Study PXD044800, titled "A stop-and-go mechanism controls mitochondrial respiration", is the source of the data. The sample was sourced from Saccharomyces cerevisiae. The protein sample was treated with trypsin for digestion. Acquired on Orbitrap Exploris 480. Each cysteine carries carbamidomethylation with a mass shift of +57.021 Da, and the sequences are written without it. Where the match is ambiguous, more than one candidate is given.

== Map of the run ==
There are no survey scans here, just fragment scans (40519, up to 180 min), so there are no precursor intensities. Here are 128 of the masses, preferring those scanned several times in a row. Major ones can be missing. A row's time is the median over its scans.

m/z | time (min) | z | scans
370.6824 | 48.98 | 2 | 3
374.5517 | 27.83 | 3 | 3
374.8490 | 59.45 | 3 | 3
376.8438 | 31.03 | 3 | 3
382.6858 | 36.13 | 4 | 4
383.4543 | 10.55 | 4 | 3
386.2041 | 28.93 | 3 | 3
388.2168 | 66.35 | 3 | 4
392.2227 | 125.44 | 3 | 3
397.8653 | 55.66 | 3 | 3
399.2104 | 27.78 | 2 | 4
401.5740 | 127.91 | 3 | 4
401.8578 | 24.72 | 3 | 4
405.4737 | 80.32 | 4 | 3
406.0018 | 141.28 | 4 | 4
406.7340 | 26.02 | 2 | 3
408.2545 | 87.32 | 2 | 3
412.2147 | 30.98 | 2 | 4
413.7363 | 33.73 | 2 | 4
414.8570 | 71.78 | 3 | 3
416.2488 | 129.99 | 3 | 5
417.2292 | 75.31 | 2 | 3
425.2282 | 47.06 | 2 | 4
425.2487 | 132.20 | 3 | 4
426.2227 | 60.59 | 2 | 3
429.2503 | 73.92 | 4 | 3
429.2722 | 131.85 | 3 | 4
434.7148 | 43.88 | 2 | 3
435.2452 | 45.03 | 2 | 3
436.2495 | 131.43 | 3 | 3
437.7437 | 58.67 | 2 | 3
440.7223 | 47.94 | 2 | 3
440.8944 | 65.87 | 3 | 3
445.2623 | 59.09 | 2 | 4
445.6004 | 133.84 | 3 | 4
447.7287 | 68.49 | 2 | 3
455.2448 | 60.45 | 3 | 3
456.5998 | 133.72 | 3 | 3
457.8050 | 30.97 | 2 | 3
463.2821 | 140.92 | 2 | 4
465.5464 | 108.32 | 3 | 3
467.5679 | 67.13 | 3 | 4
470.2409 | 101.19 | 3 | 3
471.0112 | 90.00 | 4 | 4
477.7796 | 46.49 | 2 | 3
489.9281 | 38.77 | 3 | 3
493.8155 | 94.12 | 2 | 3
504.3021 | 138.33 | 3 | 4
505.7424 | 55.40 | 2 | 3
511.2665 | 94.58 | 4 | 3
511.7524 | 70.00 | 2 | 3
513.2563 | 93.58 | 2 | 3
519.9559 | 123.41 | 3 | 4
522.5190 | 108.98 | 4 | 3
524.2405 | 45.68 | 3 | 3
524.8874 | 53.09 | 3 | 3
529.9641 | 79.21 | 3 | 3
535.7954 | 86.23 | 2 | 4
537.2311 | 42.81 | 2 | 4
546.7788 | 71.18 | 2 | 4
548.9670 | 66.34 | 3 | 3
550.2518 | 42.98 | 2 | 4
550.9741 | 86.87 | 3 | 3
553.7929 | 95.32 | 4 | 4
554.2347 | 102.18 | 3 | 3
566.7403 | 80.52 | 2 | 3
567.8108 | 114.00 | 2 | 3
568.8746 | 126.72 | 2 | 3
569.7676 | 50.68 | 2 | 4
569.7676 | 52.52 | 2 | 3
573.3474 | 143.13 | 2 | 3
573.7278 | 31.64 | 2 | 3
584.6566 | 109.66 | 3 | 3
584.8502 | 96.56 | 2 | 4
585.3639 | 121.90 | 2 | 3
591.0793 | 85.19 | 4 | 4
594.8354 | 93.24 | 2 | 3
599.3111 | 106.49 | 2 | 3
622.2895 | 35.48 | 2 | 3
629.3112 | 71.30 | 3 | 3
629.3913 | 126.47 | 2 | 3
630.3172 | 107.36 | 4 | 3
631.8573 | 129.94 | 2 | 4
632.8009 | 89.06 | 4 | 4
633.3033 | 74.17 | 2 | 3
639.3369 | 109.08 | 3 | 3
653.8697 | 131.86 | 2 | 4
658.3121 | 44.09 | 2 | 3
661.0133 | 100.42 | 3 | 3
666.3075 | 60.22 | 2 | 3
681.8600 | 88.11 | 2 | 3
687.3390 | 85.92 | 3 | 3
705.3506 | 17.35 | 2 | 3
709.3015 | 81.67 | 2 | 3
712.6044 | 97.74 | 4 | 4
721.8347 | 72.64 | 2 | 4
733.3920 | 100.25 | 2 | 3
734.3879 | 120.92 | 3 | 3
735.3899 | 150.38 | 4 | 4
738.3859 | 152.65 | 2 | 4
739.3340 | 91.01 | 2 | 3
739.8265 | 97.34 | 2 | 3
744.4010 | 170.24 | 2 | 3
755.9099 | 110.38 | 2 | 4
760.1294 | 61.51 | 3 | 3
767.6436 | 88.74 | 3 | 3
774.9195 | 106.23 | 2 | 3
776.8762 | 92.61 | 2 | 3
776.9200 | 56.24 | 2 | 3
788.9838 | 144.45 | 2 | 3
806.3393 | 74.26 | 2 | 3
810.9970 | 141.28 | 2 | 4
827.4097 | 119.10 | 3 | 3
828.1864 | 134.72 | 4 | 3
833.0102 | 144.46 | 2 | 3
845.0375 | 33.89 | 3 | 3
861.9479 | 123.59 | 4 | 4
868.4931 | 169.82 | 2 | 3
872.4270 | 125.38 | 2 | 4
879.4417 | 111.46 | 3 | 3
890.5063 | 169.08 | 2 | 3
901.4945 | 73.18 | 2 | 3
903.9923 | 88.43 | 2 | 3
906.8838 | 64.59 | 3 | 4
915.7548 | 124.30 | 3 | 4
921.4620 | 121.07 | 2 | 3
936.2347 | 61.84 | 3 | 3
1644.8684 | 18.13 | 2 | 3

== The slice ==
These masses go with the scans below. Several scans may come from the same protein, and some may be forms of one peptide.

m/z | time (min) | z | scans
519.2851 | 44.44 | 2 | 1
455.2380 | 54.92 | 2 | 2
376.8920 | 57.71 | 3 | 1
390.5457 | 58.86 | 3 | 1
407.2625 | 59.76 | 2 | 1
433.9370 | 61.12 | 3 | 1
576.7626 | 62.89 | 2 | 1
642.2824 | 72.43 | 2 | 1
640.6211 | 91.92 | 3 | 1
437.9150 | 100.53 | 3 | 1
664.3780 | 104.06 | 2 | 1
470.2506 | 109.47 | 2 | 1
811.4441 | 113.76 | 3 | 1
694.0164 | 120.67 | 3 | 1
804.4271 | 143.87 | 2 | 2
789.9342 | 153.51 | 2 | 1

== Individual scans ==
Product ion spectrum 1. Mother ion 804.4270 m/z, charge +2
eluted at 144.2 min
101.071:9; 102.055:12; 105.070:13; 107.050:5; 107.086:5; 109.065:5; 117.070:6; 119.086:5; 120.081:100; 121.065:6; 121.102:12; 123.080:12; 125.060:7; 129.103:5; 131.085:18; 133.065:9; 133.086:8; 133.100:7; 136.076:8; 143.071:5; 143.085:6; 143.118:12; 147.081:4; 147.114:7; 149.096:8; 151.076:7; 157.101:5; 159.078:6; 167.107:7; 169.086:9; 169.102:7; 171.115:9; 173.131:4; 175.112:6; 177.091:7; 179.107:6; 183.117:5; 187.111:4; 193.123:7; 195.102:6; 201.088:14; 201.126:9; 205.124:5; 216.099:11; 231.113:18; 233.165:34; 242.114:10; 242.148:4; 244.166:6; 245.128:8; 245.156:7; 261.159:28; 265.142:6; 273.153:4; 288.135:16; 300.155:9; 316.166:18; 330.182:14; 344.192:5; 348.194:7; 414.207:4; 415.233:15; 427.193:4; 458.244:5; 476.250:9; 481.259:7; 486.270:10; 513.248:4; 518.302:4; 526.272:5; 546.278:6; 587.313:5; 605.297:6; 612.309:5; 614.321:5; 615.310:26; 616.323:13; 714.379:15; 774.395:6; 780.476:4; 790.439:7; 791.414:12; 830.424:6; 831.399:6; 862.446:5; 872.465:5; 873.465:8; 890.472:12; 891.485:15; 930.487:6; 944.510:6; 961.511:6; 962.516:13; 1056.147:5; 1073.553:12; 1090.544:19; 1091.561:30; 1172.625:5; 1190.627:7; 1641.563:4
Call: none found

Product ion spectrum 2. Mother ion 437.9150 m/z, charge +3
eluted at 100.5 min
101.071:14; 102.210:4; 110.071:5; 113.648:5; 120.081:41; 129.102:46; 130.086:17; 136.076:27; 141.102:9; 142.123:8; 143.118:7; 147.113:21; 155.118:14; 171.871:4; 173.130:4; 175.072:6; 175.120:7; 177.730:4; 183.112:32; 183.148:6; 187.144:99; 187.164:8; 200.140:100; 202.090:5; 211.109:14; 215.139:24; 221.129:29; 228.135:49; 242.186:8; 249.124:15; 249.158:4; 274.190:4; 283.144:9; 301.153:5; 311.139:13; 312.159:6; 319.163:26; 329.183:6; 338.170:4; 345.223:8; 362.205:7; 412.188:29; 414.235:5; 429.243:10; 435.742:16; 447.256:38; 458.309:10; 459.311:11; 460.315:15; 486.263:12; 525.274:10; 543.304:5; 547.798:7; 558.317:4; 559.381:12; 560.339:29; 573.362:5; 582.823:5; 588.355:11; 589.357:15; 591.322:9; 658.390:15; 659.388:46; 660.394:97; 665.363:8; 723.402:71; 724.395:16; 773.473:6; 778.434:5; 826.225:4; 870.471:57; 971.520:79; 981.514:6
Call: INITFYIKGDK [99%]
Source protein: Cytochrome c oxidase assembly factor 1 (COA1, P40452)
Peak annotations:
  200.140 a2
  187.144 internal-IT-CO
  971.520 y8
  723.402 y6
  870.471 y7
  228.135 b2
  129.102 y1-H2O
  120.081 Imm-F
  447.256 y4
  221.129 internal-TF-CO
  412.188 internal-TFY
  560.339 y5
  136.076 Imm-Y
  319.163 y3
  215.139 internal-IT
  147.113 y1
  130.086 y1-NH3
  435.742 y7^2
  249.124 internal-TF
  211.109 b2-NH3
  311.139 internal-FY
  486.263 y8^2
  525.274 internal-ITFY
  429.243 y4-H2O
  283.144 internal-FY-CO
  242.186 internal-IK
  362.205 y6^2
  329.183 internal-NIT
  301.153 y3-H2O
  414.235 internal-IKGD

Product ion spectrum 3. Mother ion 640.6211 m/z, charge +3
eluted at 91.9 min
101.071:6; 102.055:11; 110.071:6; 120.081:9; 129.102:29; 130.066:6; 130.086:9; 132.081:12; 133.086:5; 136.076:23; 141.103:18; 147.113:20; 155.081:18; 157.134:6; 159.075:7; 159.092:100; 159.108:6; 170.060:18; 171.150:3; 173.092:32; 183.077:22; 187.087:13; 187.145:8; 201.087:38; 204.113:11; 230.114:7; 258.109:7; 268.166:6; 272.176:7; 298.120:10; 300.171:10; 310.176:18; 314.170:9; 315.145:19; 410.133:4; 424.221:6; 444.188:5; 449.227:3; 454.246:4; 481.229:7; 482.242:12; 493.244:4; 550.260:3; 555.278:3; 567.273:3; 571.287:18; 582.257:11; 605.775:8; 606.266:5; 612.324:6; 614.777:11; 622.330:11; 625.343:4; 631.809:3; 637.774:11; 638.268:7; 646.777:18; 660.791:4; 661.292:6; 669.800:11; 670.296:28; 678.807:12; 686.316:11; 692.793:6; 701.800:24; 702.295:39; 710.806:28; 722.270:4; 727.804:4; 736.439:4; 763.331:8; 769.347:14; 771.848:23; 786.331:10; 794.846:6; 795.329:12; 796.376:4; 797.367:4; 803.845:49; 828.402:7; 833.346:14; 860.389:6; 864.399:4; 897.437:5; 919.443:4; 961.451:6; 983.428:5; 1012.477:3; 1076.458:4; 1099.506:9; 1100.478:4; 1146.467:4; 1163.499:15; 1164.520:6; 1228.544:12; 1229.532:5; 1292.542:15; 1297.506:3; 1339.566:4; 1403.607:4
Call: EAIWQESDKM[Oxidation]DFNYK [99%]
Source protein: Mitochondrial inner membrane i-AAA protease supercomplex subunit MGR3 (MGR3, Q04472)
Peak annotations:
  159.092 Imm-W
  803.845 y12^2
  702.295 y11-NH3^2
  201.087 b2
  173.092 a2
  129.102 y1-H2O
  710.806 y11^2
  701.800 y11-H2O^2
  136.076 Imm-Y
  771.848 y12-CH4SO^2
  183.077 b2-H2O
  147.113 y1
  315.145 internal-WQ
  646.777 y10^2
  310.176 y2
  571.287 y4
  1292.542 y10
  1163.499 y9
  833.346 y6
  769.347 y6-CH4SO
  795.329 y12-NH3^2
  1228.544 y10-CH4SO
  482.242 b4-H2O
  678.807 y11-CH4SO^2
  637.774 y10-H2O^2
  686.316 y5
  582.257 y9^2
  102.055 a1
  614.777 y10-CH4SO^2
  300.171 internal-IW
  130.086 y1-NH3
  1099.506 y9-CH4SO
  120.081 Imm-F
  314.170 b3
  258.109 internal-QE
  638.268 y10-NH3^2
  272.176 internal-IW-CO
  481.229 y7^2
  230.114 internal-QE-CO
  101.071 Imm-Q
  961.451 y7
  794.846 y12-H2O^2
  860.389 y13^2
  424.221 y3
  444.188 internal-WQE
  1146.467 y9-NH3
  1076.458 y8
  550.260 y9-CH4SO^2
  1012.477 y8-CH4SO
  449.227 y7-CH4SO^2

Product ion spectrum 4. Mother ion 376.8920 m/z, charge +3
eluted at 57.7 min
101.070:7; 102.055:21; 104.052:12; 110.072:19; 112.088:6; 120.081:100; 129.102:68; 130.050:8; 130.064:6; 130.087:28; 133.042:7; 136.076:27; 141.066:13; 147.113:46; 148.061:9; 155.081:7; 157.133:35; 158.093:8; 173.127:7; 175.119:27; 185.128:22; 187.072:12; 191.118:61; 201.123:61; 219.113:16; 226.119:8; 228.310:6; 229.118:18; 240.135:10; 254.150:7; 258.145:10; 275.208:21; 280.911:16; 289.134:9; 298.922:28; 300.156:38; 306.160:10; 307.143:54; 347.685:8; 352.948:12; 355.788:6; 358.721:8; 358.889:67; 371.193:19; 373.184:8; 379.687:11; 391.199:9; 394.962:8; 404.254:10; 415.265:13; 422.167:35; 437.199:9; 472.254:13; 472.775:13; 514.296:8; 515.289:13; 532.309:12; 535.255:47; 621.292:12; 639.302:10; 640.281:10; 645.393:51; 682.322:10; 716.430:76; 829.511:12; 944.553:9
Call: IADLALQEKK [99%]
Source protein: ATPase expression protein 2, mitochondrial (AEP2, P22136)
Peak annotations:
  716.430 y6
  129.102 y1-H2O
  645.393 y5
  147.113 y1
  300.156 b3
  157.133 a2
  130.087 y1-NH3
  185.128 b2
  102.055 Imm-E
  275.208 y2
  371.193 internal-LQE
  472.775 y8^2
  515.289 y4-NH3
  415.265 y7^2
  829.511 y7
  532.309 y4
  258.145 y4-NH3^2
  404.254 y3
  514.296 y4-H2O
  358.721 y6^2
  101.070 Imm-Q

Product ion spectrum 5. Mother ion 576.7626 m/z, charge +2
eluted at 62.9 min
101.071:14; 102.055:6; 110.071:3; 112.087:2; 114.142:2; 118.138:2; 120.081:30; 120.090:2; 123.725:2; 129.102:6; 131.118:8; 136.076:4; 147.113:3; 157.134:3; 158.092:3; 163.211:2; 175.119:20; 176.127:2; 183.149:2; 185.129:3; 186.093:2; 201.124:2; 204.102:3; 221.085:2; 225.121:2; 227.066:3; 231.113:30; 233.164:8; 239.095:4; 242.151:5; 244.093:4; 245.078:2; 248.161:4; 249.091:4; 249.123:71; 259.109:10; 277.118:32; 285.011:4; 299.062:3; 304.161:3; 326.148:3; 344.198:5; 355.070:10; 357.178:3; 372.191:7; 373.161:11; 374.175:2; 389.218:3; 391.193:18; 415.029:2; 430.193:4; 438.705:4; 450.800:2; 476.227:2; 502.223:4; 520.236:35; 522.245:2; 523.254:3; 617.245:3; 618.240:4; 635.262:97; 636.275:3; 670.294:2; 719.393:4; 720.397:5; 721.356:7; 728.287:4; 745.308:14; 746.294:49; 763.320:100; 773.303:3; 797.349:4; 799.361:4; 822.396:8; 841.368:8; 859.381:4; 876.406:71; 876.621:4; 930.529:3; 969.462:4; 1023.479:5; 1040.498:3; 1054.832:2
Call: EFLQDESER [99%]
Source protein: Large ribosomal subunit protein uL29m (MRPL4, P36517)
Peak annotations:
  763.320 y6
  635.262 y5
  876.406 y7
  249.123 a2
  746.294 y6-NH3
  520.236 y4
  277.118 b2
  120.081 Imm-F
  175.119 y1
  391.193 y3
  101.071 Imm-Q
  745.308 b6-NH3
  373.161 y6-H2O^2
  259.109 b2-H2O
  372.191 b3-H2O
  102.055 a1
  242.151 internal-LQ
  1023.479 y8
  244.093 internal-QD
  430.193 y7-NH3^2
  859.381 y7-NH3
  502.223 y4-H2O
  618.240 y5-NH3
  438.705 y7^2
  158.092 y1-NH3
  304.161 y2
  227.066 internal-DE-H2O
  389.218 internal-FLQ
  357.178 internal-LQD
  245.078 internal-DE
  112.087 Imm-R-NH3

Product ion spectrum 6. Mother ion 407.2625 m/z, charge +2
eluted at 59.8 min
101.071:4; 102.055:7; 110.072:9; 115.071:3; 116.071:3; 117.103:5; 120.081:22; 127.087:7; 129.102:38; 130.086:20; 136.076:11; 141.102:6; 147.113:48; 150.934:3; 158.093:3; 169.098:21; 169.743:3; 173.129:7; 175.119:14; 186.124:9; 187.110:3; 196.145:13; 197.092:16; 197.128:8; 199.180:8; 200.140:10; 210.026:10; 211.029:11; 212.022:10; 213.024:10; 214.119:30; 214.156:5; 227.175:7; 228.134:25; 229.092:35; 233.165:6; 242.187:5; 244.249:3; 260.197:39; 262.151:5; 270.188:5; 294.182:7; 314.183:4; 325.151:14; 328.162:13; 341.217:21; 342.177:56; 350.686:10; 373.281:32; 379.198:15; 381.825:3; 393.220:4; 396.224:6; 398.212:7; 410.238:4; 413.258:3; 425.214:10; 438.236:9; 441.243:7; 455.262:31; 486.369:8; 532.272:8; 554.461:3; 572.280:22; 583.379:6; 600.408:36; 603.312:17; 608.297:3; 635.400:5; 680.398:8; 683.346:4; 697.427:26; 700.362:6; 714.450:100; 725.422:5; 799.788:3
Call: VNNIIIK [99%]
Source protein: ATPase expression protein 2, mitochondrial (AEP2, P22136)
Peak annotations:
  714.450 y6
  342.177 internal-NNI
  147.113 y1
  260.197 y2
  129.102 y1-H2O
  600.408 y5
  373.281 y3
  455.262 internal-NNII
  214.119 b2
  697.427 y6-NH3
  341.217 internal-NII
  130.086 y1-NH3
  197.092 b2-NH3
  328.162 b3
  186.124 a2
  486.369 y4
  441.243 b4
  583.379 y5-NH3
  242.187 y2-H2O

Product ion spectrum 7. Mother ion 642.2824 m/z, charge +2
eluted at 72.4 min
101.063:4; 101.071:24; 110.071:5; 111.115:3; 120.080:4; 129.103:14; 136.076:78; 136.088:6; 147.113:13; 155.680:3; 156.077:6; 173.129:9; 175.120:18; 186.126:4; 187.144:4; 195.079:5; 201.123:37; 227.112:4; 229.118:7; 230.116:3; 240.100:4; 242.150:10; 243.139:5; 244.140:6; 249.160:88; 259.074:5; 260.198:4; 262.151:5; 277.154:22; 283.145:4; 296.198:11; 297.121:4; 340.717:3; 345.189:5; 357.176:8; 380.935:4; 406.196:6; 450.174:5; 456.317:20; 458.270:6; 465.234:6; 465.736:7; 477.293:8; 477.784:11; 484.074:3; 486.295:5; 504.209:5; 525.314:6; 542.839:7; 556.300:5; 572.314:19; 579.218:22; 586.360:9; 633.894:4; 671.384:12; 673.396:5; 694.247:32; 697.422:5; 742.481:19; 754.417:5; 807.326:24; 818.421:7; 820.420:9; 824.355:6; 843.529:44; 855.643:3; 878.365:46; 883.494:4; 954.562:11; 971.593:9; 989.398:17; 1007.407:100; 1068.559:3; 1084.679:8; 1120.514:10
Call: YIEALDECDR [99%]
Source protein: Mitochondrial inner membrane i-AAA protease supercomplex subunit MGR3 (MGR3, Q04472)
Peak annotations:
  1007.407 y8
  249.160 a2
  136.076 Imm-Y
  878.365 y7
  201.123 internal-LD-CO
  694.247 y5
  807.326 y6
  579.218 y4
  277.154 b2
  572.314 b5-H2O
  175.120 y1
  989.398 y8-H2O
  229.118 internal-LD
  406.196 b3
  450.174 y3
  504.209 y8^2

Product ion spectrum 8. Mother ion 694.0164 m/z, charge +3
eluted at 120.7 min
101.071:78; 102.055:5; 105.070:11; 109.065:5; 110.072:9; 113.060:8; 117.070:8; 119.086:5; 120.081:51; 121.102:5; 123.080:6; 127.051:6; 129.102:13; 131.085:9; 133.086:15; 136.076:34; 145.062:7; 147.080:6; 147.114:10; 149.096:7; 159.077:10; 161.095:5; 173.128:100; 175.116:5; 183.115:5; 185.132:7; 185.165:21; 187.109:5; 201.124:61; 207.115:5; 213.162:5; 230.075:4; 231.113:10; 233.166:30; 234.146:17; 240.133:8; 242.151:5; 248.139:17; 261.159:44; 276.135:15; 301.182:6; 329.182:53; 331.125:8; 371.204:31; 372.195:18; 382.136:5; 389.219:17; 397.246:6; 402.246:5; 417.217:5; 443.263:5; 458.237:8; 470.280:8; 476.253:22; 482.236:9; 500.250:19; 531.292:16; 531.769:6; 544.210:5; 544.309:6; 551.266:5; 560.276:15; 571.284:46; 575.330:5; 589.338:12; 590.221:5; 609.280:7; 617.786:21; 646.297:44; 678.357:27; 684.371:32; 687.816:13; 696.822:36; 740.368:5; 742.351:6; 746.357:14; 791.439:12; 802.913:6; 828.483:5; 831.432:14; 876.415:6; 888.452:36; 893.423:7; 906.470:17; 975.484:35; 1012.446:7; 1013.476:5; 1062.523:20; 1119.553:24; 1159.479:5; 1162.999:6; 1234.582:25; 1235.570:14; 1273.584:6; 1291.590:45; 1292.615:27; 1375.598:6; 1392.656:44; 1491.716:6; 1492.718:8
Call: SLQFLVTGN[Deamidated]GSSGFLAEHSK [99%]
Source protein: Carnitine O-acetyltransferase, mitochondrial (CAT2, P32796)
Peak annotations:
  173.128 a2
  101.071 Imm-Q
  201.124 b2
  329.182 b3
  120.081 Imm-F
  571.284 y5
  1291.590 y13
  261.159 internal-FL
  1392.656 y14
  646.297 y13^2
  696.822 y14^2
  888.452 y8
  975.484 y9
  684.371 y6
  371.204 y3
  233.166 internal-FL-CO
  1234.582 y12
  1119.553 y11
  476.253 b4
  185.165 internal-LV-CO
  617.786 y12^2
  1062.523 y10
  500.250 y4
  234.146 y2
  248.139 internal-QF-CO
  389.219 internal-LQF
  276.135 internal-QF
  560.276 y11^2
  831.432 y7
  746.357 y15^2
  687.816 y14-H2O^2
  129.102 y1-H2O
  589.338 b5
  159.077 internal-TG
  147.114 y1
  110.072 Imm-H
  482.236 y4-H2O
  1492.718 b15-NH3
  331.125 internal-TGN[Deamidated]G
  458.237 b4-H2O
  609.280 y12-NH3^2
  145.062 internal-GS
  531.769 y10^2
  127.051 internal-GS-H2O
  1273.584 y13-H2O
  301.182 a3
  802.913 y16^2
  1491.716 y15
  1375.598 y14-NH3
  242.151 internal-LQ
  183.115 b2-H2O
  102.055 Imm-E
  213.162 internal-LV
  551.266 y11-H2O^2
  230.075 internal-GN[Deamidated]G

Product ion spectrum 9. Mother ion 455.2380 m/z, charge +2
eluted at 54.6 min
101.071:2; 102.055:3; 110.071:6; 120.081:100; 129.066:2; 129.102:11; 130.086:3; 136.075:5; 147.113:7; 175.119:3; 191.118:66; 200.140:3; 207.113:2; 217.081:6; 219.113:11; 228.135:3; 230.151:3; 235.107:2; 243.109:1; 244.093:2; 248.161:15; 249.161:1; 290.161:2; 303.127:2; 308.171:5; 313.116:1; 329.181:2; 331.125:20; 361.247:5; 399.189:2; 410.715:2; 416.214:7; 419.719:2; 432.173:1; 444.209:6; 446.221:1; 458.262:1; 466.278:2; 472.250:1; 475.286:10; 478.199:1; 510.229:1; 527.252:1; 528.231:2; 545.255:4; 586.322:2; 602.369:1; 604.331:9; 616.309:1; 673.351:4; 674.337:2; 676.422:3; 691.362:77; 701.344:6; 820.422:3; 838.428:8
Call: AFSENITK [99%]
Source protein: Ferrochelatase, mitochondrial (HEM15, P16622)
Peak annotations:
  120.081 Imm-F
  691.362 y6
  191.118 a2
  331.125 internal-SEN
  248.161 y2
  129.102 y1-H2O
  219.113 b2
  475.286 y4
  604.331 y5
  838.428 y7
  147.113 y1
  217.081 internal-SE
  444.209 internal-SENI
  361.247 y3
  673.351 y6-H2O
  102.055 Imm-E
  200.140 internal-NI-CO
  130.086 y1-NH3
  820.422 y7-H2O
  230.151 y2-H2O
  228.135 internal-NI
  586.322 y5-H2O
  235.107 internal-FS
  329.181 internal-NIT
  674.337 y6-NH3
  410.715 y7-H2O^2
  207.113 internal-FS-CO
  244.093 internal-EN
  419.719 y7^2
  458.262 y4-NH3
  313.116 internal-SEN-H2O

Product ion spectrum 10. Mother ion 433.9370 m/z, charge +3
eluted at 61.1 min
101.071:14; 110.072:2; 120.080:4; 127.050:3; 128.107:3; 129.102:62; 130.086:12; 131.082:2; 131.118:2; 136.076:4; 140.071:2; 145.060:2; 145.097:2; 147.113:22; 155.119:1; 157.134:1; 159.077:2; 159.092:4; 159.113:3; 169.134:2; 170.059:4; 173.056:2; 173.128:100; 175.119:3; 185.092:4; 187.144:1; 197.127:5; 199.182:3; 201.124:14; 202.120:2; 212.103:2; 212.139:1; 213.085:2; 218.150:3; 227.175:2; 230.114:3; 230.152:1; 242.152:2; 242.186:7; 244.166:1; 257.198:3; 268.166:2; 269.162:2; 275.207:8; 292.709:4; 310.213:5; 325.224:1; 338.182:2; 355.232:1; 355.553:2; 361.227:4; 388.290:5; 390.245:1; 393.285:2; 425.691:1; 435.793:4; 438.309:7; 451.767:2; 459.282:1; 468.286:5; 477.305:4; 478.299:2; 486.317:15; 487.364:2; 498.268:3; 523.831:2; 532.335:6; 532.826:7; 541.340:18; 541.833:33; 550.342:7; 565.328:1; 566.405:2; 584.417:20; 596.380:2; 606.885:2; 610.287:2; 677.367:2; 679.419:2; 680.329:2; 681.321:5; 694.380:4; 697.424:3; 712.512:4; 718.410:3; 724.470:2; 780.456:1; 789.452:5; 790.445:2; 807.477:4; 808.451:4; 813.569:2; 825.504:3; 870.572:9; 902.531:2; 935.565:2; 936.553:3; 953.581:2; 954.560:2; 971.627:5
Call: not identified

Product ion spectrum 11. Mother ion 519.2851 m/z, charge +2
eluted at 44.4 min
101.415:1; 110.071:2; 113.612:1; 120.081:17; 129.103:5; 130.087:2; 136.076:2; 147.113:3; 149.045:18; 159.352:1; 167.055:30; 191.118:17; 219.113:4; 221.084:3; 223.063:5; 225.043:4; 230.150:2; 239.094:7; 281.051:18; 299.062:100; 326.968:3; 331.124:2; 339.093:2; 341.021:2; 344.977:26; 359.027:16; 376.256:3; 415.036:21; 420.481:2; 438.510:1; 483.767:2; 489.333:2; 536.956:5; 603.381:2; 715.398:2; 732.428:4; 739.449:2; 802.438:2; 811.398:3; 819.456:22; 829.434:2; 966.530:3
Against scan 9, this peptide measures about 128.09 Da heavier. Shared peaks include scan 9's b2 and y1. Moved by the same mass: that scan's y2 to 376.256 (y3 here), y3 to 489.333 (y4 here), y4 to 603.381 (y5 here), y5 to 732.428 (y6 here), y6 to 819.456 (y7 here).
Call: AFSENITKK [99%]
Source protein: Ferrochelatase, mitochondrial (HEM15, P16622)
Peak annotations:
  819.456 y7
  120.081 Imm-F
  191.118 a2
  129.103 y1-H2O
  219.113 b2
  732.428 y6
  376.256 y3
  147.113 y1
  966.530 y8
  331.124 internal-SEN
  603.381 y5
  489.333 y4
  130.087 y1-NH3
  483.767 y8^2
  715.398 y6-NH3
  802.438 y7-NH3

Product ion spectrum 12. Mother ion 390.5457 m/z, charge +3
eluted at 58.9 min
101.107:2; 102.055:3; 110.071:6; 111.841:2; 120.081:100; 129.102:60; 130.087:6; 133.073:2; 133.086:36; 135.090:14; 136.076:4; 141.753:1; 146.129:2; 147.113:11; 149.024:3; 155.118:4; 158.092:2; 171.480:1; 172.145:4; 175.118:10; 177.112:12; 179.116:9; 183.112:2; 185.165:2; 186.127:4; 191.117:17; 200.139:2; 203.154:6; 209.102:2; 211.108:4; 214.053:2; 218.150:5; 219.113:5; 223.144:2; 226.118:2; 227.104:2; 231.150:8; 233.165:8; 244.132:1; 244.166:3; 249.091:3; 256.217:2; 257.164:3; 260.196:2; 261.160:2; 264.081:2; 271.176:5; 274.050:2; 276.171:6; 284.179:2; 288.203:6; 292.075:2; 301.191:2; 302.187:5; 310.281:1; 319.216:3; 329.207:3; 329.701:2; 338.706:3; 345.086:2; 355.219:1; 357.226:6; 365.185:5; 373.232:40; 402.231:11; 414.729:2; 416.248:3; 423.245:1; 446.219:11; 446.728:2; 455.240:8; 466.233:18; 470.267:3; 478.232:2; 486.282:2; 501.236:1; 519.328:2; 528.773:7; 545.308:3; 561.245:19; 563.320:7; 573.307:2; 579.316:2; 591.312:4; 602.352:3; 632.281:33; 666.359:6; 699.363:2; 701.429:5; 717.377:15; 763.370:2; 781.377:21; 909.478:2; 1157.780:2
Call: LFKDSITM[Oxidation]AK [99%]
Source protein: Mitochondrial inner membrane i-AAA protease supercomplex subunit MGR3 (MGR3, Q04472)
Peak annotations:
  120.081 Imm-F
  129.102 y1-H2O
  781.377 y7
  466.233 y4
  717.377 y7-CH4SO
  147.113 y1
  455.240 y8^2
  233.165 a2
  563.320 a5
  528.773 y9^2
  130.087 y1-NH3
  365.185 y3
  218.150 y2
  186.127 b3-H2O^2
  591.312 b5
  602.352 y6-CH4SO
  579.316 y5
  200.139 y2-H2O
  478.232 internal-FKDS
  763.370 y7-H2O
  101.107 Imm-K
  573.307 b5-H2O
  446.728 y8-NH3^2
  261.160 b2
  909.478 y8
  244.132 b4-NH3^2

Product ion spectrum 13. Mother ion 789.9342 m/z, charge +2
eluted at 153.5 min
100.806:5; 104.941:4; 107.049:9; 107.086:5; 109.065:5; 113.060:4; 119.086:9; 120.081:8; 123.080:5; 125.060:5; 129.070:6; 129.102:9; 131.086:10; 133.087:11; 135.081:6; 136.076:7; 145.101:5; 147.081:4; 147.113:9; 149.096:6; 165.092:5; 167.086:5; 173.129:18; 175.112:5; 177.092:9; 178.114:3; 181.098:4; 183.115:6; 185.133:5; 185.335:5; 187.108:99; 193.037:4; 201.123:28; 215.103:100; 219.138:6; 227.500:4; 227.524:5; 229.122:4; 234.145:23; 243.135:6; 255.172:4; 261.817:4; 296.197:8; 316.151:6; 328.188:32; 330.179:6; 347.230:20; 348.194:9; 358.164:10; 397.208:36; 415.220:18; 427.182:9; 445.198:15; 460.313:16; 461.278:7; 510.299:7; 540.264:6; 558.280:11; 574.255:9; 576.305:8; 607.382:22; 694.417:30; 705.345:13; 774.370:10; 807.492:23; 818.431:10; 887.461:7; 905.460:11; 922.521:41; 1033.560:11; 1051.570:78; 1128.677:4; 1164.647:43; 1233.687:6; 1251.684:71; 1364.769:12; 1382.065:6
Call: DVLSLEDLSFLLSK [99%]
Source protein: ATPase expression protein 2, mitochondrial (AEP2, P22136)
Peak annotations:
  215.103 b2
  187.108 a2
  1051.570 y9
  1251.684 y11
  1164.647 y10
  922.521 y8
  397.208 b4-H2O
  328.188 b3
  694.417 y6
  201.123 internal-LS
  807.492 y7
  234.145 y2
  607.382 y5
  347.230 y3
  173.129 internal-LS-CO
  415.220 b4
  460.313 y4
  1364.769 y12
  1033.560 y9-H2O
  358.164 internal-LED
  348.194 internal-LSF
  129.102 y1-H2O
  147.113 y1
  120.081 Imm-F
  461.278 internal-LSFL
  510.299 b5-H2O
  316.151 internal-DLS
  243.135 internal-LE
  330.179 internal-LSF-H2O
  1233.687 y11-H2O

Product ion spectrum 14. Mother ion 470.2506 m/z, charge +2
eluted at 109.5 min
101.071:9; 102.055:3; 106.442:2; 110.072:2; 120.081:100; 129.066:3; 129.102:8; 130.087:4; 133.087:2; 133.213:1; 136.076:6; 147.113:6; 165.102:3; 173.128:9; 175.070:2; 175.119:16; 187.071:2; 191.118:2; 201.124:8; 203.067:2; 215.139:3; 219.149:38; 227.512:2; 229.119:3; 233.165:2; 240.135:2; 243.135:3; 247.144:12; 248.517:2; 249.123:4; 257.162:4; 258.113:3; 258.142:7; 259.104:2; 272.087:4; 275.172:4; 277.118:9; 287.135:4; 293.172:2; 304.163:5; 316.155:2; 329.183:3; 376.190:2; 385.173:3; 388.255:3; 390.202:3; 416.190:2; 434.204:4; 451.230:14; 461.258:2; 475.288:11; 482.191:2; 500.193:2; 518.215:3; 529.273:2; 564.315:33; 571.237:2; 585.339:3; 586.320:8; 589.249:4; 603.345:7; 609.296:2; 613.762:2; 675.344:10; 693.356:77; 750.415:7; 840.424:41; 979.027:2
Call: VFELFER [99%]
Source protein: N-acyl-phosphatidylethanolamine-hydrolyzing phospholipase D, mitochondrial (FMP30, Q02883)
Peak annotations:
  120.081 Imm-F
  693.356 y5
  840.424 y6
  219.149 a2
  564.315 y4
  175.119 y1
  451.230 y3
  247.144 b2
  675.344 y5-H2O
  277.118 internal-FE
  304.163 y2
  434.204 y3-NH3
  249.123 internal-FE-CO
  287.135 y2-NH3
  243.135 internal-EL
  390.202 internal-FEL
  102.055 Imm-E
  215.139 internal-EL-CO
  376.190 b3

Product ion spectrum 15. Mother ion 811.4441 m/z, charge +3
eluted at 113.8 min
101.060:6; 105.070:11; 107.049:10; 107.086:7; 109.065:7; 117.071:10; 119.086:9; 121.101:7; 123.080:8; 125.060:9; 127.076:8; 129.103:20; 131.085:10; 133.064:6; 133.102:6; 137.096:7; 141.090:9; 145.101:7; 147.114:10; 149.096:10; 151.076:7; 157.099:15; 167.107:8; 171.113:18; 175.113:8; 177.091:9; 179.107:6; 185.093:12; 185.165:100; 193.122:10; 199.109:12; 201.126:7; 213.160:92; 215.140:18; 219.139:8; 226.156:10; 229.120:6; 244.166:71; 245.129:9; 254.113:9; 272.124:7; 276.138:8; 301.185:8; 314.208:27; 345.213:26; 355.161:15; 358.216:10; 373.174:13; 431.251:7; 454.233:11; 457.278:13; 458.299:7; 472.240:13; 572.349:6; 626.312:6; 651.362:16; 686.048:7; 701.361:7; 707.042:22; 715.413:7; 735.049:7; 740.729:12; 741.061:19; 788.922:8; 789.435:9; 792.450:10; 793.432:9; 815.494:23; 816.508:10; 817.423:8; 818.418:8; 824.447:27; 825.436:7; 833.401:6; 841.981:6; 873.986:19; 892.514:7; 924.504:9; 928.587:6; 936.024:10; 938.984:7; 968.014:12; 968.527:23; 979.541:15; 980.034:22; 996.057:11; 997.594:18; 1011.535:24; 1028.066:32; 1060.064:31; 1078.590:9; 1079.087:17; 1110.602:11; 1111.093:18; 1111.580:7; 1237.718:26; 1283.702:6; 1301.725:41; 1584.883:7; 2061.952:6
Call: VITPSSTVAM[Oxidation]KPM[Oxidation]ELPFIITPK [99%]
Source protein: Carnitine O-acetyltransferase, mitochondrial (CAT2, P32796)
Peak annotations:
  185.165 a2
  213.160 b2
  244.166 y2
  1301.725 y11
  1028.066 y19-CH4SO^2
  1060.064 y19^2
  314.208 b3
  824.447 y14^2
  345.213 y3
  1237.718 y11-CH4SO
  1011.535 y18^2
  815.494 y7
  707.042 y19^3
  980.034 y18-CH4SO^2 isotope
  129.103 y1-H2O
  873.986 y15^2
  741.061 y20^3 isotope
  215.140 internal-IT
  171.113 internal-VA
  1079.087 y20-CH4SO^2 isotope
  651.362 y11^2
  979.541 y18-CH4SO^2
  157.099 internal-PS-CO
  472.240 internal-PSSTV
  373.174 internal-TPSS
  740.729 y20^3
  199.109 internal-TP
  185.093 internal-PS
  968.014 y17^2
  1110.602 y20^2
  226.156 y2-H2O
  936.024 y17-CH4SO^2
  792.450 y14-CH4SO^2
  147.114 y1
  254.113 internal-PSS-H2O
  1078.590 y20-CH4SO^2
  924.504 y16^2
  245.129 internal-PF
  788.922 y13^2
  276.138 internal-M[Oxidation]K
  458.299 y4
  715.413 y12^2
  272.124 internal-PSS
  928.587 y8
  1283.702 y11-H2O
  841.981 y15-CH4SO^2

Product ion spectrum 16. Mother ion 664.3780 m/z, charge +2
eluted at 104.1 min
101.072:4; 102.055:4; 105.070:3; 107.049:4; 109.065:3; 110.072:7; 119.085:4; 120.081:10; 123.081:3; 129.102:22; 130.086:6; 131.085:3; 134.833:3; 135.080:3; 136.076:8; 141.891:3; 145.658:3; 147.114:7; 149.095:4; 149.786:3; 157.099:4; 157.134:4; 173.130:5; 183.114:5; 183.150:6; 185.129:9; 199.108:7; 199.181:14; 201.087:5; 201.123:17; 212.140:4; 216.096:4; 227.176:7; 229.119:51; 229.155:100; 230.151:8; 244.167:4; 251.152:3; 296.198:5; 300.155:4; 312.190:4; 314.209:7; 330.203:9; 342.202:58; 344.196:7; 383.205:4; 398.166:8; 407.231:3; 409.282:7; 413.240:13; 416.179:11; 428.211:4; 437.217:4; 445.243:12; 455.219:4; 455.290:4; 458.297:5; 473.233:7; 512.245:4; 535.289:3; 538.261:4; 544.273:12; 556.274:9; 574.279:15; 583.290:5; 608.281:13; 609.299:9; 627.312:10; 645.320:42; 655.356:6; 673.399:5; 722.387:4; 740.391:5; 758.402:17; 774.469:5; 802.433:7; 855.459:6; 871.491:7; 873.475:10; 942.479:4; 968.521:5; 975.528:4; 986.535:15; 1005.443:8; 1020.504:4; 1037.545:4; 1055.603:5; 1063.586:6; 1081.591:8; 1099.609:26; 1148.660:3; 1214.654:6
Call: IDLLAENTKTPI [99%]
Source protein: Cytochrome c oxidase assembly factor 1 (COA1, P40452)
Peak annotations:
  229.155 y2
  342.202 b3
  229.119 b2
  1099.609 b10
  201.123 a2
  986.535 y9
  199.181 internal-LL-CO
  413.240 internal-DLLA
  445.243 internal-NTKT
  416.179 internal-AENT
  873.475 y8
  185.129 internal-LA
  330.203 y3
  230.151 internal-TK
  1081.591 b10-H2O
  314.209 a3
  227.176 internal-LL
  473.233 internal-ENTK
  199.108 internal-TP
  802.433 y7
  344.196 internal-NTK
  655.356 b6
  1214.654 y11
  855.459 y8-H2O
  673.399 y6
  458.297 y4
  201.087 internal-AE
  455.290 b4
  212.140 internal-TK-H2O
  312.190 y3-H2O
  102.055 Imm-E
  157.134 internal-LA-CO

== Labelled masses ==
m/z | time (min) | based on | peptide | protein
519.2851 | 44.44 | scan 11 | AFSENITKK | HEM15
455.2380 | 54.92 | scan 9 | AFSENITK | HEM15
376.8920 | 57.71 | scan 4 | IADLALQEKK | AEP2
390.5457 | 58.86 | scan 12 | LFKDSITM[Oxidation]AK | MGR3
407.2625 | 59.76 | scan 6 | VNNIIIK | AEP2
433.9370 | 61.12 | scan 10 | unlabelled | -
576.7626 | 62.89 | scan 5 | EFLQDESER | MRPL4
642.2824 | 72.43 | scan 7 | YIEALDECDR | MGR3
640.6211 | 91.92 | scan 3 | EAIWQESDKM[Oxidation]DFNYK | MGR3
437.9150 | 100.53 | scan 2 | INITFYIKGDK | COA1
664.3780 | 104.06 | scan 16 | IDLLAENTKTPI | COA1
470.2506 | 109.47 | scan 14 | VFELFER | FMP30
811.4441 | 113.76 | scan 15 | VITPSSTVAM[Oxidation]KPM[Oxidation]ELPFIITPK | CAT2
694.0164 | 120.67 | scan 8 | SLQFLVTGN[Deamidated]GSSGFLAEHSK | CAT2
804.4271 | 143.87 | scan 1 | unlabelled | -
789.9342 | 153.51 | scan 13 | DVLSLEDLSFLLSK | AEP2

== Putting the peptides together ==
- Scans 2 and 16: 2 peptides of Cytochrome c oxidase assembly factor 1 (COA1, P40452). These scans cover residues 143-153 and 186-197 of its 197 residues.
- Scans 3, 7 and 12: 3 peptides of Mitochondrial inner membrane i-AAA protease supercomplex subunit MGR3 (MGR3, Q04472). These scans cover residues 114-128, 134-143 and 462-471 of its 501 residues.
- Scans 4, 6 and 13: 3 peptides of ATPase expression protein 2, mitochondrial (AEP2, P22136). These scans cover residues 134-147, 303-312 and 492-498 of its 580 residues.
- Scans 8 and 15: 2 peptides of Carnitine O-acetyltransferase, mitochondrial (CAT2, P32796). These scans cover residues 361-380 and 409-430 of its 670 residues.
- Scans 9 and 11: 2 peptides of Ferrochelatase, mitochondrial (HEM15, P16622). These scans cover residues 208-216 of its 393 residues.